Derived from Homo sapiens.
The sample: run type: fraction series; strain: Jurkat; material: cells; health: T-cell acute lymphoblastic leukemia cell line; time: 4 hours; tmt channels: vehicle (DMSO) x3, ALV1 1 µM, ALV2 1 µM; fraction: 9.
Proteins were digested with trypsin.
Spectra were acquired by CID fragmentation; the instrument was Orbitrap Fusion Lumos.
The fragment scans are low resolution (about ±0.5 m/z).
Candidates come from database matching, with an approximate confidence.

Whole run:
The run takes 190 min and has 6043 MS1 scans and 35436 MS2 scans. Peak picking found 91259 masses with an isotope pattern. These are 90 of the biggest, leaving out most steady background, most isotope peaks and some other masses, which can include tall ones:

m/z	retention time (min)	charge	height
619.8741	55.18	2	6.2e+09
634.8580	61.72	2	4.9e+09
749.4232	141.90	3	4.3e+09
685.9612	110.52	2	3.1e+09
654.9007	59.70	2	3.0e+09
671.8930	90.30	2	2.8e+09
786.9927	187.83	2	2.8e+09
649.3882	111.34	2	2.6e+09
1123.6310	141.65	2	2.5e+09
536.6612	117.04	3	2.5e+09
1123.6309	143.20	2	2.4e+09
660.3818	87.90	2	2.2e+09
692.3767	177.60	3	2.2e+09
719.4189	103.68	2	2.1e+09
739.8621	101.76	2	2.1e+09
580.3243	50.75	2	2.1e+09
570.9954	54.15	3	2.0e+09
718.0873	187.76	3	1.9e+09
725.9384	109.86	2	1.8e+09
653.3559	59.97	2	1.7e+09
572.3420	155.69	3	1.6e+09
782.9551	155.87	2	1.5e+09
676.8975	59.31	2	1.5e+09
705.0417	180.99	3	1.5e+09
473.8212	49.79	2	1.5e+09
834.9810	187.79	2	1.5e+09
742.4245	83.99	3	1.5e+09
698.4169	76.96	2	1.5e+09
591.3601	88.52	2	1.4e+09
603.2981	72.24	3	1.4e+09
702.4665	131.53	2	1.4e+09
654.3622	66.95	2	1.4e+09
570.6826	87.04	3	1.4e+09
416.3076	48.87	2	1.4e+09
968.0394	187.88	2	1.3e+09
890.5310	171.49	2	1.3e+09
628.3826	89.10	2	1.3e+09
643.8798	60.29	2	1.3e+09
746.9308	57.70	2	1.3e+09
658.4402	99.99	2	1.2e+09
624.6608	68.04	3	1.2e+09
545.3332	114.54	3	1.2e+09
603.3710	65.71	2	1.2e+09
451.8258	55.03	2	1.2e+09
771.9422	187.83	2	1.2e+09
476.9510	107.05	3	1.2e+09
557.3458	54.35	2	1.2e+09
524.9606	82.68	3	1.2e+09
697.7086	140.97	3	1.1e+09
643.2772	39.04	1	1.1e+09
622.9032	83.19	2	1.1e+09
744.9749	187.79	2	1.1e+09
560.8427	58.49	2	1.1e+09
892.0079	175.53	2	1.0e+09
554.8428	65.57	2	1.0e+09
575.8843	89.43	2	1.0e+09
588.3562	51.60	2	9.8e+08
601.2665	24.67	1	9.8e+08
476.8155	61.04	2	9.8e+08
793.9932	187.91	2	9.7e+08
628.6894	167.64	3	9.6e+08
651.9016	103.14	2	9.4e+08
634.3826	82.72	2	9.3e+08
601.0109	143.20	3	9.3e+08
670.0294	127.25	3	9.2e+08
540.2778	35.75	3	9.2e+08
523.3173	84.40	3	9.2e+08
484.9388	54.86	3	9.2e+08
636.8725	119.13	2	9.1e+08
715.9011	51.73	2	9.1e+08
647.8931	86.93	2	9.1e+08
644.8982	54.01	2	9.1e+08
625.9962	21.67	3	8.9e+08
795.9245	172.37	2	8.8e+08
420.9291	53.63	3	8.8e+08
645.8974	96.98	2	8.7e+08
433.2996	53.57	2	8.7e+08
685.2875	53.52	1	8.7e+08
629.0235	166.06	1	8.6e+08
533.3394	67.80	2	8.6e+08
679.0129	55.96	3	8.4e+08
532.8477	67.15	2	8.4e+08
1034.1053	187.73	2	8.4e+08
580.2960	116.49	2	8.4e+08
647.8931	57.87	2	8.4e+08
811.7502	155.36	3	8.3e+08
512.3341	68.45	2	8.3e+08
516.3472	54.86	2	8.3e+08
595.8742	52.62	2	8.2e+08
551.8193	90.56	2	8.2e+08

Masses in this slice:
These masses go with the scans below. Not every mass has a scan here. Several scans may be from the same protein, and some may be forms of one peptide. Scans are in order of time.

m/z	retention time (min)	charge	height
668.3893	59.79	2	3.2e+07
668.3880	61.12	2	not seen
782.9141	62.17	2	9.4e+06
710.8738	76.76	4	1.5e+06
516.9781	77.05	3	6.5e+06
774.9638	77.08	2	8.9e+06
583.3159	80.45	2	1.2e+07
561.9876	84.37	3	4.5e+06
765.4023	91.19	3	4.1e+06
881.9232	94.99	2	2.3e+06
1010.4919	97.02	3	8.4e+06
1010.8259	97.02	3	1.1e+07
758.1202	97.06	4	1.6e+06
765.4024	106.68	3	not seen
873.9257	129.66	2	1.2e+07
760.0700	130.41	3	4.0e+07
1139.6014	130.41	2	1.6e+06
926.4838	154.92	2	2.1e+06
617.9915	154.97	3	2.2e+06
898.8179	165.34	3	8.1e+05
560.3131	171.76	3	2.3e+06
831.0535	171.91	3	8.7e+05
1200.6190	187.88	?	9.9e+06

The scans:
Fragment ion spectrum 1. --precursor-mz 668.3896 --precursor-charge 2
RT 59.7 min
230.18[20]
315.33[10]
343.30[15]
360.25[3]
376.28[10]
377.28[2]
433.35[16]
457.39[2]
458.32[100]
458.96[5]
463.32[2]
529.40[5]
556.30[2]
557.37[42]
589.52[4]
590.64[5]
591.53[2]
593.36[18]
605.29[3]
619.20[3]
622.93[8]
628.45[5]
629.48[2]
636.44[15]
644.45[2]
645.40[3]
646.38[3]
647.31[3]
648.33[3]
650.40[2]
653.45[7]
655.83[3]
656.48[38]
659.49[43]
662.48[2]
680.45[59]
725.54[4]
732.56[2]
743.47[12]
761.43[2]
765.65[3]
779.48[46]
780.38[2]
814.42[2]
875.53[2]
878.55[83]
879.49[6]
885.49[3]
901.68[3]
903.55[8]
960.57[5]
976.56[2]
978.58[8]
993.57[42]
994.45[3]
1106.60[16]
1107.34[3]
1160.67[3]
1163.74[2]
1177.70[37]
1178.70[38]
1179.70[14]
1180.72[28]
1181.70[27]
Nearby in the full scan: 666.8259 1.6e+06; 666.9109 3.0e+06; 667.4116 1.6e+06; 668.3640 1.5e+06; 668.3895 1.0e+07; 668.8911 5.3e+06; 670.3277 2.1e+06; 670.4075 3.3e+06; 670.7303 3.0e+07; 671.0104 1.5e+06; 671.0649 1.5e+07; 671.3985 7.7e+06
Hits:
#1 [TMT6plex]-LDVVSC[Carbamidomethyl]GK[TMT6plex] (prob. 99%)
From: ATP-dependent RNA helicase DHX8 (DHX8, Q14562)
Fragment assignments: 458.32 b2, 878.55 y6, 680.45 y4, 779.48 y5, 659.49 precursor-H2O 2+, 557.37 b3, 993.57 y7, 656.48 b4, 593.36 y3, 433.35 y2, 343.30 b1, 743.47 b5, 376.28 y1, 315.33 a1, 903.55 b6, 879.49 y6 iso1, 960.57 b7, 628.45 a4, 529.40 a3, 725.54 b5-H2O, 885.49 b6-H2O, 994.45 y7 iso1, 662.48 y4-H2O, 780.38 y5 iso1, 976.56 y7-NH3, 875.53 a6, 761.43 y5-H2O, 377.28 y1 iso1

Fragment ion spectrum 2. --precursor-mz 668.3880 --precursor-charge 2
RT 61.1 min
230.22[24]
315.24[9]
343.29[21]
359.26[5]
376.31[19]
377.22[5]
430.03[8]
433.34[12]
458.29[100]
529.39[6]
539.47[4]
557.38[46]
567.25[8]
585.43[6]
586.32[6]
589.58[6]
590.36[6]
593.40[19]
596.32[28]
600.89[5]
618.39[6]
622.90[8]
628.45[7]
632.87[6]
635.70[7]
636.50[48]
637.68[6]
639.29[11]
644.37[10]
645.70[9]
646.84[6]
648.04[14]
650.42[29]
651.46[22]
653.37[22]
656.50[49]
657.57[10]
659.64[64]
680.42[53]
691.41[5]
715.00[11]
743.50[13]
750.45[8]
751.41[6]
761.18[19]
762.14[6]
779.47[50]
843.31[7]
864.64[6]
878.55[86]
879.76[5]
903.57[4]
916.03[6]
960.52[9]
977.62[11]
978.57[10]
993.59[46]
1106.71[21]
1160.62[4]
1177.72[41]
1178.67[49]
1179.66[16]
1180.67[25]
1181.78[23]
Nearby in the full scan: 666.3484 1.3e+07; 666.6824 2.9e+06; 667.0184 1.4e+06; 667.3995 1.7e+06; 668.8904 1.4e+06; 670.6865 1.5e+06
The same precursor as scan 1. Recurring here: that scan's b7, y1, y2, y3, y4, y5, y6 and y7.
Hits:
#1 [TMT6plex]-LDVVSC[Carbamidomethyl]GK[TMT6plex] (prob. 99%)
From: ATP-dependent RNA helicase DHX8 (DHX8, Q14562)
Fragment assignments: 458.29 b2, 878.55 y6, 659.64 precursor-H2O 2+, 680.42 y4, 779.47 y5, 656.50 b4, 557.38 b3, 993.59 y7, 343.29 b1, 376.31 y1, 593.40 y3, 743.50 b5, 433.34 y2, 657.57 b4 iso1, 315.24 a1, 960.52 b7, 628.45 a4, 529.39 a3, 359.26 y1-NH3, 377.22 y1 iso1, 539.47 b3-H2O, 903.57 b6

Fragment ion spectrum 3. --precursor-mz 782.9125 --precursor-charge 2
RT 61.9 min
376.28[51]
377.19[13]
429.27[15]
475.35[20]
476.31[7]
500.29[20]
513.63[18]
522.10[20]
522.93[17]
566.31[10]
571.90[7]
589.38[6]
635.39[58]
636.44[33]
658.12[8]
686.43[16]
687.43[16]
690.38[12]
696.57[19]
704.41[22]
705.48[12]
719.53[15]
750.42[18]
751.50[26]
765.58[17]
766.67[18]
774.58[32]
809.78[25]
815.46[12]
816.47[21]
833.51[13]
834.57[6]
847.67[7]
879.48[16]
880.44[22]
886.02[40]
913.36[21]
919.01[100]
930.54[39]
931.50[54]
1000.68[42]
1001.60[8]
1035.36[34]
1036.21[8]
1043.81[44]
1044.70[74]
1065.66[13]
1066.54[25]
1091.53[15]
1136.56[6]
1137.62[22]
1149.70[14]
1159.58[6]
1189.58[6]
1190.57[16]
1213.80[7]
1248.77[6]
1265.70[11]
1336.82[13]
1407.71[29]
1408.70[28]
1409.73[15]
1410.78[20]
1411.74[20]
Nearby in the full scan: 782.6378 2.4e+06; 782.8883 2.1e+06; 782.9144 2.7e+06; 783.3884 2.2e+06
Hits:
#1 [TMT6plex]-AQAWEDC[Carbamidomethyl]VK[TMT6plex] (prob. 99%)
From: Ubinuclein-1 (UBN1, Q9NPG3)
Fragment assignments: 635.39 y3, 376.28 y1, 930.54 b6, 913.36 b6-NH3, 475.35 y2, 500.29 b3, 750.42 y4, 686.43 b4, 879.48 y5, 429.27 b2, 377.19 y1 iso1, 1065.66 y6, 815.46 b5, 476.31 y2 iso1, 1136.56 y7, 1189.58 b8

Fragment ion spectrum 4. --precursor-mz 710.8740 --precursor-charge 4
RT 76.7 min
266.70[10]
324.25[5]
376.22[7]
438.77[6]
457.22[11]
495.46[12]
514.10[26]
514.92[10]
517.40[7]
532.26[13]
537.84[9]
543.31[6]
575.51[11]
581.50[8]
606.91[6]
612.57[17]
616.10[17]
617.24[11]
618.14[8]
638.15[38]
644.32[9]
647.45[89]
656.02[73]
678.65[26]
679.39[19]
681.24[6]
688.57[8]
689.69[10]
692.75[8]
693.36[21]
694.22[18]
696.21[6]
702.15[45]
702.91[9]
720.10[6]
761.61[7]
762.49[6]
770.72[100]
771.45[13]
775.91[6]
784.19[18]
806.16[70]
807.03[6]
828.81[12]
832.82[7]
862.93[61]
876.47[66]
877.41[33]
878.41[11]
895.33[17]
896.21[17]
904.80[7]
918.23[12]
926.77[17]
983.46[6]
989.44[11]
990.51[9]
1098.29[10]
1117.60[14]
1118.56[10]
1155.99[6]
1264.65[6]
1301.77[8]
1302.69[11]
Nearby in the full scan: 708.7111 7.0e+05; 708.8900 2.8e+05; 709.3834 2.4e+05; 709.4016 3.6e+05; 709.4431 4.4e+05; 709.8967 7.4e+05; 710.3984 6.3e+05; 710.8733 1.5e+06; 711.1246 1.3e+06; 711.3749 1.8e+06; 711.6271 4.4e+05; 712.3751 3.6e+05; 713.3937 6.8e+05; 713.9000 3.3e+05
Hits:
#1 [TMT6plex]-VQC[Carbamidomethyl]SGDLQLAHQLQQEEDRK[TMT6plex] (prob. 99%)
From: Zinc finger-containing ubiquitin peptidase 1 (ZUP1, Q96AP4)
Fragment assignments: 770.72 y10 2+, 647.45 y3, 656.02 y14 3+, 806.16 y11 2+, 876.47 b6, 862.93 y12 2+, 702.15 y9 2+, 638.15 y8 2+, 877.41 b6 iso1, 514.10 y10 3+, 784.19 b12 2+, 616.10 b9 2+, 926.77 y13 2+, 1117.60 b8, 532.26 y2, 495.46 b7 2+, 575.51 y12 3+, 989.44 b7, 457.22 b2, 1118.56 b8 iso1, 266.70 y2 2+, 537.84 y11 3+, 581.50 y7 2+, 1301.77 b10, 904.80 b14 2+, 517.40 y6 2+, 376.22 y1, 983.46 y14 2+, 720.10 b11 2+, 324.25 y3 2+

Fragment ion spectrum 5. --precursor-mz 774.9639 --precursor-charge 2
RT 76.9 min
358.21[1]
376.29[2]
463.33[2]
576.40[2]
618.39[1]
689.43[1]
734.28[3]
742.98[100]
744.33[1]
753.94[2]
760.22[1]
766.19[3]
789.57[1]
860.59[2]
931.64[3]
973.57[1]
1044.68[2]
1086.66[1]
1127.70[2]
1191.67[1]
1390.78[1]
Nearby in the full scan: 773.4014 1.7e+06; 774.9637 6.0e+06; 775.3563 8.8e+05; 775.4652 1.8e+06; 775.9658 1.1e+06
Hits:
#1 [TMT6plex]-QM[Oxidation]IAANVLSK[TMT6plex] (prob. 99%)
From: ATP-dependent RNA helicase DHX8 (DHX8, Q14562)
Fragment assignments: 931.64 y7, 766.19 precursor-H2O 2+, 576.40 y3, 463.33 y2, 376.29 y1, 973.57 b7, 618.39 b3, 1086.66 b8, 689.43 b4

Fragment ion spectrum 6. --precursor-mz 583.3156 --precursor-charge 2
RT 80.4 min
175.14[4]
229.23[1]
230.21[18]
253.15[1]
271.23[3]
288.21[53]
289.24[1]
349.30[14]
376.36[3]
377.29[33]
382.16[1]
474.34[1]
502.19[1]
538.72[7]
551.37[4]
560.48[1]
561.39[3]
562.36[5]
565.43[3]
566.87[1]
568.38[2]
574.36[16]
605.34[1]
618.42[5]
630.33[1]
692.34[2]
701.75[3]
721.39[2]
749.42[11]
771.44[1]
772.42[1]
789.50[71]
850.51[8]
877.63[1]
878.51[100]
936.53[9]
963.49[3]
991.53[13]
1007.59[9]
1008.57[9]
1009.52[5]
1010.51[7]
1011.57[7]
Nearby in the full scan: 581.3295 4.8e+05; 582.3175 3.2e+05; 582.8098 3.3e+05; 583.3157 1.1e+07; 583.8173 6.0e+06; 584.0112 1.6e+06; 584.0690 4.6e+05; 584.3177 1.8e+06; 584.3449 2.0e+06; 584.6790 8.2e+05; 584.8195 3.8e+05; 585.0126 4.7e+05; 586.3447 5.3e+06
Hits:
#1 [TMT6plex]-FPSGMEIR (prob. 99%)
From: Pogo transposable element with KRAB domain (POGK, Q9P215)
Fragment assignments: 878.51 b6, 789.50 y7, 288.21 y2, 377.29 b1, 574.36 precursor-H2O 2+, 349.30 a1, 991.53 b7, 749.42 b5, 850.51 a6, 618.42 b4, 175.14 y1, 271.23 y2-NH3, 561.39 b3, 963.49 a7, 771.44 y7-H2O, 474.34 b2

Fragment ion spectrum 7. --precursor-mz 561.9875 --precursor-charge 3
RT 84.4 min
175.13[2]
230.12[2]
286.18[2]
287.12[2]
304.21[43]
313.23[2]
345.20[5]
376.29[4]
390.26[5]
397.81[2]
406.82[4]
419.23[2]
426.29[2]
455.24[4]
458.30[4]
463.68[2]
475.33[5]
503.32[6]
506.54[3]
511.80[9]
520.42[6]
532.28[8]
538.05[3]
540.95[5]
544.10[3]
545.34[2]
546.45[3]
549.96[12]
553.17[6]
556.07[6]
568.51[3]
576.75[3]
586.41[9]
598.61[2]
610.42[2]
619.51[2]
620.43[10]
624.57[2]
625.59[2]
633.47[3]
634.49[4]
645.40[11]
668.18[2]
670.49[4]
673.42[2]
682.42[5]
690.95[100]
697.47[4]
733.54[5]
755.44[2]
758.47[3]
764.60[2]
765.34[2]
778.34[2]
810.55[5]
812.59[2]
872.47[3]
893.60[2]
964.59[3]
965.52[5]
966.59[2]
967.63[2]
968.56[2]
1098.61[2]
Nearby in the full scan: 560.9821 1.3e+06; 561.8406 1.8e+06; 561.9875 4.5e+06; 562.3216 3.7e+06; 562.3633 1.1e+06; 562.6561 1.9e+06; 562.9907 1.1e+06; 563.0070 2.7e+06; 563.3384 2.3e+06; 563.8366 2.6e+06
Hits:
#1 DIK[TMT6plex]PENLLLDER (prob. 99%)
From: Serine/threonine-protein kinase Chk1 (CHEK1, O14757)
Fragment assignments: 690.95 b10 2+, 304.21 y2, 549.96 y9 2+, 645.40 y5, 586.41 b3, 511.80 b7-NH3 2+ or b7-H2O 2+, 532.28 y4, 520.42 b7 2+, 872.47 y7, 633.47 b9 2+, 758.47 y6, 175.13 y1, 755.44 b11 2+, 1098.61 y9, 812.59 b5, 419.23 y3

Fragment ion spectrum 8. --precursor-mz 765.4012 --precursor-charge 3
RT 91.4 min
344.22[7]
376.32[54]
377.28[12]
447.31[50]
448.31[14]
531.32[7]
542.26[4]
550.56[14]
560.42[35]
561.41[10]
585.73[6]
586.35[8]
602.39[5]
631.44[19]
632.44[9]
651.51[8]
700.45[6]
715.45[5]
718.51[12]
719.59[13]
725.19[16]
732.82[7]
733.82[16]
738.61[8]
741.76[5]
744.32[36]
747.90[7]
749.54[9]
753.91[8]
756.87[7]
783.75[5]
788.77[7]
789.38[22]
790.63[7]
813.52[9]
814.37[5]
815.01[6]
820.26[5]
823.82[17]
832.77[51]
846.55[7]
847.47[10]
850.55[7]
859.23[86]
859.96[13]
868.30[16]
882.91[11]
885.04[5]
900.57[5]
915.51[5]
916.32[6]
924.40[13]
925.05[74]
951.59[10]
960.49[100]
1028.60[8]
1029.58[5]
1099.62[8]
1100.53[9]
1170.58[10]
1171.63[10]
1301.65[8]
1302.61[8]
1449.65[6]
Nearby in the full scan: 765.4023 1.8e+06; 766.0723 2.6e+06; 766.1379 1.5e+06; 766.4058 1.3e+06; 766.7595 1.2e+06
Hits:
#1 [TMT6plex]-NPDGSLSQAAMM[Oxidation]QSALAK[TMT6plex] (prob. 90%)
#2 [TMT6plex]-NPDGSLSQAAM[Oxidation]MQSALAK[TMT6plex] (prob. 5%)
The doubt is over which residue is modified.
From: ATP-dependent RNA helicase DHX8 (DHX8, Q14562)
Fragment assignments for the leading candidate: 859.23 b15-H2O 2+, 376.32 y1, 832.77 b14 2+, 447.31 y2, 560.42 y3, 631.44 y4, 868.30 b15 2+, 725.19 b12 2+, 448.31 y2 iso1, 550.56 b9 2+, 924.40 b16 2+, 377.28 y1 iso1, 718.51 y5, 561.41 y3 iso1, 1170.58 b10, 632.44 y4 iso1, 813.52 b6, 651.51 b11 2+, 1301.65 b11, 1028.60 b8, 1302.61 b11 iso1, 1099.62 b9, 344.22 b1, 846.55 y6, 585.73 b10 2+, 814.37 b6 iso1, 900.57 b7, 915.51 b16-H2O 2+, 1029.58 b8 iso1

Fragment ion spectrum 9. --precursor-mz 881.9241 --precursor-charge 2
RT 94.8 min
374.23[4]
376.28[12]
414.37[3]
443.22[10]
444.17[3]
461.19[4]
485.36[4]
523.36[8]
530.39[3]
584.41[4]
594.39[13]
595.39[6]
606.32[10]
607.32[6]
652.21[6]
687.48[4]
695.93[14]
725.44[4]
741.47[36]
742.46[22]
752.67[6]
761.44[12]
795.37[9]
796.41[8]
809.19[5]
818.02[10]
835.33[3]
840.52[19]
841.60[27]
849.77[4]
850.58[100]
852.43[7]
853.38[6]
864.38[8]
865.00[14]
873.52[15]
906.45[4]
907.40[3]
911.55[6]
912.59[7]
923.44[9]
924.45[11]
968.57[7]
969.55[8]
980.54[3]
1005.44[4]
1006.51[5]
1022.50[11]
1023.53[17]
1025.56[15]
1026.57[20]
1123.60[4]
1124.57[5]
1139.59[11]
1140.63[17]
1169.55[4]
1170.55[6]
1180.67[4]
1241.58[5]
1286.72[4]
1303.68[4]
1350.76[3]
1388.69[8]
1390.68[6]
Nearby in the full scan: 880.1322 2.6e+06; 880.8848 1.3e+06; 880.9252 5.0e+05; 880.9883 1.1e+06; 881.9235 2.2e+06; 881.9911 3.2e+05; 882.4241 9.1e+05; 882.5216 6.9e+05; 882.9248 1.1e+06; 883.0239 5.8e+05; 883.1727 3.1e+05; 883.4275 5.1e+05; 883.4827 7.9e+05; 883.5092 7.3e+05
Hits:
#1 [Acetyl]-SIMSYNGGAVM[Oxidation]AM[Oxidation]K[TMT6plex] (prob. 99%)
From: Proteasome subunit beta type-3 (PSMB3, P49720)
Fragment assignments: 741.47 y4, 742.46 y4 iso1, 840.52 y5, 1025.56 y8, 594.39 y3, 376.28 y1, 1022.50 b10, 1139.59 y9, 606.32 b5-H2O, 443.22 b4-H2O, 923.44 b9, 795.37 b7, 523.36 y2, 968.57 y7, 852.43 b8, 595.39 y3 iso1, 911.55 y6, 461.19 b4, 906.45 b9-NH3, 1005.44 b10-NH3, 374.23 b3, 1169.55 b11, 835.33 b8-NH3

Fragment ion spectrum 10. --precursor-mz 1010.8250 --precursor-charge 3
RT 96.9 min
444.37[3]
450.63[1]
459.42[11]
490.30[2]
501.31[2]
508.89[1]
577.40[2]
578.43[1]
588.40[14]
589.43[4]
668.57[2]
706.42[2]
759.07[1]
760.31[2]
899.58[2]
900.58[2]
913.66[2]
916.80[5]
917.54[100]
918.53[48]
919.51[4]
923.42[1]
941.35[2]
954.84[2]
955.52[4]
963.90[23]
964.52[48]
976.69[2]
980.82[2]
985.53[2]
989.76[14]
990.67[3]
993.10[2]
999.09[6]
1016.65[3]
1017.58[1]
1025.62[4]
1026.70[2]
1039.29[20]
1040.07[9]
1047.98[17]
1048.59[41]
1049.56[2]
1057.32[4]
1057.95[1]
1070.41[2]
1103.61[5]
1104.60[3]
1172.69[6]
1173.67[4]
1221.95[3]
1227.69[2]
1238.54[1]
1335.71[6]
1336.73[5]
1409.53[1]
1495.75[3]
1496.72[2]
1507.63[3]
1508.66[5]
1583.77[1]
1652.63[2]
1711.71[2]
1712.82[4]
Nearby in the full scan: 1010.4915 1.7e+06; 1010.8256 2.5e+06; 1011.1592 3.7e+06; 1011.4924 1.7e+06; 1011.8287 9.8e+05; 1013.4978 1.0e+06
Hits:
#1 [TMT6plex]-TIGSPPNEFYC[Carbamidomethyl]SENTSVPNESNK[TMT6plex] picked at isotope +1 (prob. 95%)
From: Ubiquitin carboxyl-terminal hydrolase 38 (USP38, Q8NB14)
Fragment assignments: 917.54 y6, 918.53 y6 iso1, 963.90 b15 2+, 1047.98 b17-H2O 2+, 588.40 b4, 459.42 y6 2+, 1335.71 b10, 1172.69 b9, 1336.73 b10 iso1, 1103.61 y8, 1173.67 b9 iso1, 589.43 b4 iso1, 1025.62 b8, 1495.75 b11, 444.37 b2, 1104.60 y8 iso1, 1016.65 y7, 1496.72 b11 iso1, 913.66 b14 2+, 1711.71 b13, 577.40 y3, 900.58 y6-NH3, 1026.70 b8 iso1, 706.42 y4, 1017.58 y7 iso1

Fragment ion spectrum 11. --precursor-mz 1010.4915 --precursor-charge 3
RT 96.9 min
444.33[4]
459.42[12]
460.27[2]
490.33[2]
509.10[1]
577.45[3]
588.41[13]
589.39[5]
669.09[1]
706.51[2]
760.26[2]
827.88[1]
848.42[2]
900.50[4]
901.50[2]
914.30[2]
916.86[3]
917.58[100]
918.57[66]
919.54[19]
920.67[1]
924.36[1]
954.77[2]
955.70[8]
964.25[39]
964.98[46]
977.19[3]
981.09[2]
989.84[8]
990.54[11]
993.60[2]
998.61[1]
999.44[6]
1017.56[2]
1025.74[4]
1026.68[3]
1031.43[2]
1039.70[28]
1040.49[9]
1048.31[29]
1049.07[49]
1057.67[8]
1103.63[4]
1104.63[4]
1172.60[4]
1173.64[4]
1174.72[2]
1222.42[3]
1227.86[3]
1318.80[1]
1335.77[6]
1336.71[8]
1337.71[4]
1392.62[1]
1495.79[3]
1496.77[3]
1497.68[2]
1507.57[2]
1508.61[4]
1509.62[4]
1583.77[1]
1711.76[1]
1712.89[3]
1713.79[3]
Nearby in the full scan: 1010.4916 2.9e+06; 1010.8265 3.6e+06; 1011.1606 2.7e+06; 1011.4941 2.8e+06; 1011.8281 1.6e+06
Hits:
#1 [TMT6plex]-TIGSPPNEFYC[Carbamidomethyl]SENTSVPNESNK[TMT6plex] (prob. 99%)
From: Ubiquitin carboxyl-terminal hydrolase 38 (USP38, Q8NB14)
Fragment assignments: 917.58 y6, 918.57 y6 iso1, 964.25 b15 2+, 1048.31 b17-H2O 2+, 588.41 b4, 459.42 y6 2+, 1335.77 b10, 589.39 b4 iso1, 444.33 b2, 1025.74 b8, 1172.60 b9, 900.50 y6-NH3, 1103.63 y8, 577.45 y3, 1496.77 b11 iso1, 1495.79 b11, 1026.68 b8 iso1, 706.51 y4, 901.50 y6-NH3 iso1

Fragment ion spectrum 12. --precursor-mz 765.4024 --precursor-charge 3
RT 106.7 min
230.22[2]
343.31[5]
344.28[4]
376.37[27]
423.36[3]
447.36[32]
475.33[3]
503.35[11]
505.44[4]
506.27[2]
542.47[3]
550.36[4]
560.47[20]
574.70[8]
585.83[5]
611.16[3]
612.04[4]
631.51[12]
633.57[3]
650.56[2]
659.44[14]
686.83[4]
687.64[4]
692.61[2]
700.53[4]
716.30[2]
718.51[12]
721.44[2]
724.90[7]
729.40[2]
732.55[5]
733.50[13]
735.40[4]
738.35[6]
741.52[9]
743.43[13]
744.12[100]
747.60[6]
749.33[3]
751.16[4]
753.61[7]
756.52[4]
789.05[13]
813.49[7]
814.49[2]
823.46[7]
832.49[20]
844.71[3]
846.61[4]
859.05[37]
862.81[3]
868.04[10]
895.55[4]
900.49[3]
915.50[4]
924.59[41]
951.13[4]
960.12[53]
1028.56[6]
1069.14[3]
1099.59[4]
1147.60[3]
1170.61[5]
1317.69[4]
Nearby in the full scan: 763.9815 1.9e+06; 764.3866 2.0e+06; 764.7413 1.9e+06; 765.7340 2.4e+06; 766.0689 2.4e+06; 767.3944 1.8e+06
The same precursor as scan 8, but 15 min later. A modification may sit on another residue here, which would move the fragments between the two sites. The peaks in common include that scan's b15 2+, b16 2+, y1, y2, y3, y4, y5 and y6.
Hits:
#1 [TMT6plex]-NPDGSLSQAAM[Oxidation]MQSALAK[TMT6plex] (prob. 95%)
From: ATP-dependent RNA helicase DHX8 (DHX8, Q14562)
Fragment assignments: 960.12 b17 2+, 924.59 b16 2+, 859.05 b15-H2O 2+, 447.36 y2, 376.37 y1, 832.49 b14 2+ or y14-H2O 2+, 560.47 y3, 659.44 b11 2+, 789.05 b13 2+ or y13-H2O 2+, 718.51 y5, 631.51 y4, 868.04 b15 2+, 741.52 y12 2+, 823.46 b14-H2O 2+, 813.49 b6, 724.90 b12 2+, 1028.56 b8, 1170.61 b10, 585.83 b10 2+, 846.61 y6, 550.36 b9 2+, 1099.59 b9, 1317.69 b11, 915.50 b16-H2O 2+, 542.47 y3-H2O, 900.49 b7, 423.36 b2-H2O, 814.49 b6 iso1

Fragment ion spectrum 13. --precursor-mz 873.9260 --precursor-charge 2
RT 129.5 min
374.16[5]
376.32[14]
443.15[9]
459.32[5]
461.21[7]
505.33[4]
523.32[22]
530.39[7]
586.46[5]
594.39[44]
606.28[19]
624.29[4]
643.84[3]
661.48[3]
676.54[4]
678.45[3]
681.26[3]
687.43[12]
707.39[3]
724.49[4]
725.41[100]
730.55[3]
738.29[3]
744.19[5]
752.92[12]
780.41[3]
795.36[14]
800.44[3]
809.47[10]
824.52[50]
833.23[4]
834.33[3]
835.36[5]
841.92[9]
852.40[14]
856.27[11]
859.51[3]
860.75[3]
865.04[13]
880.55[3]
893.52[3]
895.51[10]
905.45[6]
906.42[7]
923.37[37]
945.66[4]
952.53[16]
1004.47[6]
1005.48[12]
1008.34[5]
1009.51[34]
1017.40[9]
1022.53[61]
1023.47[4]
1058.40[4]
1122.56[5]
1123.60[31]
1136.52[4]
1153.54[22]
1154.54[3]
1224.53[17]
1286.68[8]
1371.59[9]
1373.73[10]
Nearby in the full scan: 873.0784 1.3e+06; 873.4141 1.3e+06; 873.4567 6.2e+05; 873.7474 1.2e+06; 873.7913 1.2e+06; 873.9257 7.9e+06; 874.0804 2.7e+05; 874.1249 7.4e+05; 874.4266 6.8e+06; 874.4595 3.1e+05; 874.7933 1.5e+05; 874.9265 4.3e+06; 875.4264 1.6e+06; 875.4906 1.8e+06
Compared with scan 9, the neutral mass is about 16.00 Da lighter. The peaks in common include scan 9's b4, b7, b8, b9, b10, y1, y2 and y3. Moved by the same mass: scan 9's b11 to 1153.54, y4 to 725.41, y5 to 824.52, y6 to 895.51, y7 to 952.53.
Hits:
#1 [Acetyl]-SIMSYNGGAVMAM[Oxidation]K[TMT6plex] (prob. 99%)
From: Proteasome subunit beta type-3 (PSMB3, P49720)
Fragment assignments: 725.41 y4, 1022.53 b10, 824.52 y5, 594.39 y3, 923.37 b9, 1009.51 y8, 1123.60 y9, 1153.54 b11, 523.32 y2, 606.28 b5-H2O, 1224.53 b12, 952.53 y7, 852.40 b8, 795.36 b7, 376.32 y1, 865.04 precursor-H2O 2+, 687.43 y11 2+, 1005.48 b10-NH3, 752.92 y12 2+, 895.51 y6, 809.47 y13 2+, 1373.73 y11, 1371.59 b13, 443.15 b4-H2O, 1286.68 y10, 461.21 b4, 906.42 b9-NH3, 1004.47 b10-H2O, 905.45 b9-H2O, 835.36 b8-NH3, 374.16 b3, 1023.47 b10 iso1, 1136.52 b11-NH3, 624.29 b5, 643.84 y10 2+, 707.39 y4-H2O, 738.29 b6, 1154.54 b11 iso1

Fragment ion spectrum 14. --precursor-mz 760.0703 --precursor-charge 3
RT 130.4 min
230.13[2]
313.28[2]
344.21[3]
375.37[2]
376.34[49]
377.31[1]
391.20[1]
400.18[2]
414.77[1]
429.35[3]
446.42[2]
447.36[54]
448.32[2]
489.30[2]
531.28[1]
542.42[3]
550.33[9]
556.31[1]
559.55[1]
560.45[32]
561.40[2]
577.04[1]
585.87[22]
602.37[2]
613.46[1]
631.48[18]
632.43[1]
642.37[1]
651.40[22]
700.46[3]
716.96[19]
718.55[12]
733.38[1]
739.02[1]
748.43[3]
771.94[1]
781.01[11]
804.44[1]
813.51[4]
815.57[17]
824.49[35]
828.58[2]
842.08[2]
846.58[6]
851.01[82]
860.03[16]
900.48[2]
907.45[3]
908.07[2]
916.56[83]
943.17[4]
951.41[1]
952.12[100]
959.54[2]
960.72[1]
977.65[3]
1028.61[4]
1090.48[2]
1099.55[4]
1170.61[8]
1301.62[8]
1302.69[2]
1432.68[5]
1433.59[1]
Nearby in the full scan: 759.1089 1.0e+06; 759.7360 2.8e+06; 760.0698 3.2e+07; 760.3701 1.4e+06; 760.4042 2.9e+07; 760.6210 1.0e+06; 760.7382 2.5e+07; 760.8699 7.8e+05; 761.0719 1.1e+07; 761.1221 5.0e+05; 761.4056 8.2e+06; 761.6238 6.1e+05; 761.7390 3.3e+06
Compared with scan 8, this peptide measures about 15.99 Da lighter. The peaks in common include that scan's b11, b11 2+, y1, y2, y3, y4, y5 and y6. Moved by the same mass, divided by the ion's charge: that scan's b12 2+ to 716.96, b14 2+ to 824.49, b15 2+ to 860.03, b16 2+ to 916.56.
Hits:
#1 [TMT6plex]-NPDGSLSQAAMMQSALAK[TMT6plex] (prob. 99%)
From: ATP-dependent RNA helicase DHX8 (DHX8, Q14562)
Fragment assignments: 952.12 b17 2+, 916.56 b16 2+, 851.01 b15-H2O 2+, 447.36 y2, 376.34 y1, 824.49 b14 2+, 560.45 y3, 585.87 b10 2+, 651.40 b11 2+, 716.96 b12 2+, 631.48 y4, 815.57 b14-H2O 2+, 860.03 b15 2+, 718.55 y5, 781.01 b13 2+ or y13-H2O 2+, 550.33 b9 2+, 1170.61 b10, 1301.62 b11, 846.58 y6, 1432.68 b12, 813.51 b6, 943.17 b17-H2O 2+, 1099.55 b9, 1028.61 b8, 344.21 b1, 977.65 y7, 542.42 y3-H2O, 429.35 y2-H2O, 907.45 b16-H2O 2+, 448.32 y2 iso1, 561.40 y3 iso1, 1302.69 b11 iso1, 377.31 y1 iso1, 632.43 y4 iso1, 1433.59 b12 iso1

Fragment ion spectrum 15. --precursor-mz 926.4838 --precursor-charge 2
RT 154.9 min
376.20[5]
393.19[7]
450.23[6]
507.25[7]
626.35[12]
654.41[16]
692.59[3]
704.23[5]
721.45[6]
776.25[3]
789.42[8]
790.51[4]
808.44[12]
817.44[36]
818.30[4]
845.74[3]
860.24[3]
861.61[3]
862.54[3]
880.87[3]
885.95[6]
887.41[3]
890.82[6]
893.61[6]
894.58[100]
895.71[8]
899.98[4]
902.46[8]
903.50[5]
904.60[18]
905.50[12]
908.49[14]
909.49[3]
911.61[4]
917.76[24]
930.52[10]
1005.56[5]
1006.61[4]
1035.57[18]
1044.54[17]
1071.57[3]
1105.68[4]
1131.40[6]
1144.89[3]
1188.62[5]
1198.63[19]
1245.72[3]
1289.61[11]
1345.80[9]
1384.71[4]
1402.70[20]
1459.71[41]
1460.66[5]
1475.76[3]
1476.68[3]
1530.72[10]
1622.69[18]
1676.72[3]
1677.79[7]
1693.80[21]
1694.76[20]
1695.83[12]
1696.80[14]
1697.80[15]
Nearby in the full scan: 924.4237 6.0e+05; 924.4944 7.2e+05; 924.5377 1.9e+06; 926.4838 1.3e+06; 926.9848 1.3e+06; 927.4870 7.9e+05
Hits:
#1 [TMT6plex]-YGGFYINSGTLQFR (prob. 99%)
From: Ubinuclein-1 (UBN1, Q9NPG3)
Fragment assignments: 1459.71 y13, 817.44 b5, 917.76 precursor-H2O 2+, 1402.70 y12 or b11, 1198.63 y10, 1035.57 y9, 1044.54 b7, 654.41 b4, 808.44 y7, 626.35 a4, 1289.61 b10, 1530.72 b12, 930.52 b6, 1345.80 y11, 789.42 a5, 902.46 a6, 393.19 b1, 1677.79 b13, 507.25 b3, 721.45 y6, 1188.62 b9, 1460.66 y13 iso1, 818.30 b5 iso1

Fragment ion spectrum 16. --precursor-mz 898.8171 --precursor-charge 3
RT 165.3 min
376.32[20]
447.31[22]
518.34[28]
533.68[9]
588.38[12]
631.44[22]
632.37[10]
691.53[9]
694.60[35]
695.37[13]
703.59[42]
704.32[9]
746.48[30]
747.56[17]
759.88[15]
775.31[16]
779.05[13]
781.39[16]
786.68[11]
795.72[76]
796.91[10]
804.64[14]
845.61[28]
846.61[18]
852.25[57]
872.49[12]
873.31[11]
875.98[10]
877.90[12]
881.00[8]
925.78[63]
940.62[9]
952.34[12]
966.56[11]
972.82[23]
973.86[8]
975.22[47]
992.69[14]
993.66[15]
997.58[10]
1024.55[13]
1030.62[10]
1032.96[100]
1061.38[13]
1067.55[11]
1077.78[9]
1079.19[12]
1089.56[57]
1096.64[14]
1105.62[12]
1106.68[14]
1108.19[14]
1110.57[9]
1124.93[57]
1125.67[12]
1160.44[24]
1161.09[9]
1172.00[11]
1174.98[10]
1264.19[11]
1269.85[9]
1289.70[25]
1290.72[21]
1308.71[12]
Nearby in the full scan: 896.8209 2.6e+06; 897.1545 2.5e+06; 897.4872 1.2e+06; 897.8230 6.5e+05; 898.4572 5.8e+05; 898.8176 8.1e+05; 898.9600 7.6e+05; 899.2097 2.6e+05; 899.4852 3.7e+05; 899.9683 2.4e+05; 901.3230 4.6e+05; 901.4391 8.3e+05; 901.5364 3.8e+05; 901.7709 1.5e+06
Hits:
#1 [TMT6plex]-RSDSQIIENDSDLFVDLAAK[TMT6plex] (prob. 99%)
From: U11/U12 small nuclear ribonucleoprotein 48 kDa protein (SNRNP48, Q6IEG0)
Fragment assignments: 1032.96 b16 2+, 795.72 b12 2+, 925.78 b14 2+, 852.25 b13 2+, 1124.93 b18 2+, 975.22 b15 2+, 694.60 b10 2+, 746.48 y5, 845.61 y6, 518.34 y3, 1160.44 b19 2+, 447.31 y2, 631.44 y4, 376.32 y1, 846.61 y6 iso1, 747.56 y5 iso1, 992.69 y7, 1105.62 y8, 588.38 b3, 632.37 y4 iso1

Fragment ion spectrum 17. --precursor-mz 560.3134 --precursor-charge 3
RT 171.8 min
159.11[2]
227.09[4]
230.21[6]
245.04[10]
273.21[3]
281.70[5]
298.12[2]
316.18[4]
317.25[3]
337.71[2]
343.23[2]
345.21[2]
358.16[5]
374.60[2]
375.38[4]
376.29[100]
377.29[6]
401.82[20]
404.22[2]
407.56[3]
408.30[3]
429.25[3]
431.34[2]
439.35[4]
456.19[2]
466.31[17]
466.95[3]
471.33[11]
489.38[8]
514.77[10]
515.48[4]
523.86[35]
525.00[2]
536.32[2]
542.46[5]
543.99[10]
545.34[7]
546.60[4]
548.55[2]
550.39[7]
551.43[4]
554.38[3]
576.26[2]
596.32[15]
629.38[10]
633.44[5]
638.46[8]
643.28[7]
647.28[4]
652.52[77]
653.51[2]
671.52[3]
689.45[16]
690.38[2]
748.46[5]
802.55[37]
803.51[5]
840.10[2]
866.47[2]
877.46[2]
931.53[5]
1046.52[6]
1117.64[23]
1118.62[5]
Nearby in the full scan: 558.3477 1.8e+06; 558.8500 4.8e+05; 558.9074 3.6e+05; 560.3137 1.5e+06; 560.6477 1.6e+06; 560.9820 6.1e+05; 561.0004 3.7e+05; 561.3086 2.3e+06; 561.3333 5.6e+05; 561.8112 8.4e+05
Hits:
#1 [TMT6plex]-IQSMIEDAWK[TMT6plex] (prob. 99%)
From: Zinc finger-containing ubiquitin peptidase 1 (ZUP1, Q96AP4)
Fragment assignments: 376.29 y1, 652.52 b9 2+, 802.55 b5, 523.86 b7 2+, 1117.64 b8, 401.82 b5 2+, 466.31 b6 2+, 689.45 b4, 471.33 b2, 514.77 b7-H2O 2+, 545.34 y2-NH3, 550.39 b8-H2O 2+, 1046.52 b7, 377.29 y1 iso1, 633.44 y3, 931.53 b6, 803.51 b5 iso1, 281.70 y2 2+, 748.46 y4, 1118.62 b8 iso1, 439.35 y5 2+, 877.46 y5, 690.38 b4 iso1, 159.11 immonium W

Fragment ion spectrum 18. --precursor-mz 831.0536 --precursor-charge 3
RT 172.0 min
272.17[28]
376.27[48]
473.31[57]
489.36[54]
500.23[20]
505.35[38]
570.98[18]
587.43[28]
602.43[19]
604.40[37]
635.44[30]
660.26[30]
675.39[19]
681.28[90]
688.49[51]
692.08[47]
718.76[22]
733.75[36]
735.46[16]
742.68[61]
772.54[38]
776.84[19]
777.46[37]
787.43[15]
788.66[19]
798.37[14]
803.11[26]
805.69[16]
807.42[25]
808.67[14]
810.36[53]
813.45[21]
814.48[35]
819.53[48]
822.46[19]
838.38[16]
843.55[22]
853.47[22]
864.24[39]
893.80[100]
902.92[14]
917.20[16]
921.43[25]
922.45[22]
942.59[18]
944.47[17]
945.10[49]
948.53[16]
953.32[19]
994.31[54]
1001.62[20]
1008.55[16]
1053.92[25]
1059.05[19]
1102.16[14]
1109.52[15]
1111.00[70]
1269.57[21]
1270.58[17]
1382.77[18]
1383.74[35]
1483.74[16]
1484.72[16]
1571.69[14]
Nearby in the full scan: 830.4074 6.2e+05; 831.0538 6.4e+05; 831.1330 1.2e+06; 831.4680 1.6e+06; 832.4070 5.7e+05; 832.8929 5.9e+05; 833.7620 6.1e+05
Hits:
#1 [TMT6plex]-GFSDVFEEEITSGGFC[Carbamidomethyl]GGNPR (prob. 90%)
From: DENN domain-containing protein 1B (DENND1B, Q6P3S1)
Fragment assignments: 742.68 b11 2+, 692.08 b10 2+, 864.24 y8, 814.48 b13 2+, 660.26 y6, 635.44 b9 2+, 272.17 y2, 1053.92 b18 2+, 807.42 y7, 921.43 y9, 1269.57 b9, 500.23 y5, 776.84 b12-H2O 2+, 1382.77 b10, 570.98 b8 2+, 1270.58 b9 iso1, 735.46 b5, 1483.74 b11, 805.69 y15 2+ or b13-H2O 2+, 1484.72 b11 iso1, 1008.55 y10, 1109.52 y11

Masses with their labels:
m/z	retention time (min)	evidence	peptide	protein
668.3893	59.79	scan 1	[TMT6plex]-LDVVSC[Carbamidomethyl]GK[TMT6plex]	DHX8
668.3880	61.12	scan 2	[TMT6plex]-LDVVSC[Carbamidomethyl]GK[TMT6plex]	DHX8
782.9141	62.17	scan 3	[TMT6plex]-AQAWEDC[Carbamidomethyl]VK[TMT6plex]	UBN1
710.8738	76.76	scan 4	[TMT6plex]-VQC[Carbamidomethyl]SGDLQLAHQLQQEEDRK[TMT6plex]	ZUP1
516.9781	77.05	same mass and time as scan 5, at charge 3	[TMT6plex]-QM[Oxidation]IAANVLSK[TMT6plex]	DHX8
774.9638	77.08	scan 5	[TMT6plex]-QM[Oxidation]IAANVLSK[TMT6plex]	DHX8
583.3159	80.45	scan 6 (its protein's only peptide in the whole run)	[TMT6plex]-FPSGMEIR	POGK (rests on one peptide)
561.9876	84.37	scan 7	DIK[TMT6plex]PENLLLDER	CHEK1
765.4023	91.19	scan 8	[TMT6plex]-NPDGSLSQAAMM[Oxidation]QSALAK[TMT6plex] (site uncertain)	DHX8
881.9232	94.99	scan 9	[Acetyl]-SIMSYNGGAVM[Oxidation]AM[Oxidation]K[TMT6plex]	PSMB3
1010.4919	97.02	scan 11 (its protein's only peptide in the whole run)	[TMT6plex]-TIGSPPNEFYC[Carbamidomethyl]SENTSVPNESNK[TMT6plex]	USP38 (rests on one peptide)
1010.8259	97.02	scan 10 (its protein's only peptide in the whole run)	[TMT6plex]-TIGSPPNEFYC[Carbamidomethyl]SENTSVPNESNK[TMT6plex] picked at isotope +1	USP38 (rests on one peptide)
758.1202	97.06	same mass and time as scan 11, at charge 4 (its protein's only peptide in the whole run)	[TMT6plex]-TIGSPPNEFYC[Carbamidomethyl]SENTSVPNESNK[TMT6plex]	USP38 (rests on one peptide)
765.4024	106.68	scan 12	[TMT6plex]-NPDGSLSQAAM[Oxidation]MQSALAK[TMT6plex]	DHX8
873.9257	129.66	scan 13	[Acetyl]-SIMSYNGGAVMAM[Oxidation]K[TMT6plex]	PSMB3
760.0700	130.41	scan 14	[TMT6plex]-NPDGSLSQAAMMQSALAK[TMT6plex]	DHX8
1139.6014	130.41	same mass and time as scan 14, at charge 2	[TMT6plex]-NPDGSLSQAAMMQSALAK[TMT6plex]	DHX8
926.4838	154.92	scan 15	[TMT6plex]-YGGFYINSGTLQFR	UBN1
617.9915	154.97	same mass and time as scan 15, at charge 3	[TMT6plex]-YGGFYINSGTLQFR	UBN1
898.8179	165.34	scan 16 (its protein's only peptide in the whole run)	[TMT6plex]-RSDSQIIENDSDLFVDLAAK[TMT6plex]	SNRNP48 (rests on one peptide)
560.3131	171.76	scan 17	[TMT6plex]-IQSMIEDAWK[TMT6plex]	ZUP1
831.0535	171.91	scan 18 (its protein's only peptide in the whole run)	[TMT6plex]-GFSDVFEEEITSGGFC[Carbamidomethyl]GGNPR	DENND1B (rests on one peptide)
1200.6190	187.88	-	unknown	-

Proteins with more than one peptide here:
- Scans 1, 2, 5, 8, 12 and 14: 3 peptides of ATP-dependent RNA helicase DHX8 (DHX8, Q14562). These scans cover residues 404-413, 467-484 and 1091-1098 of its 1220 residues.
- Scans 3 and 15: 2 peptides of Ubinuclein-1 (UBN1, Q9NPG3). These scans cover residues 157-170 and 542-550 of its 1134 residues.
- Scans 4 and 17: 2 peptides of Zinc finger-containing ubiquitin peptidase 1 (ZUP1, Q96AP4). These scans cover residues 228-247 and 393-402 of its 578 residues.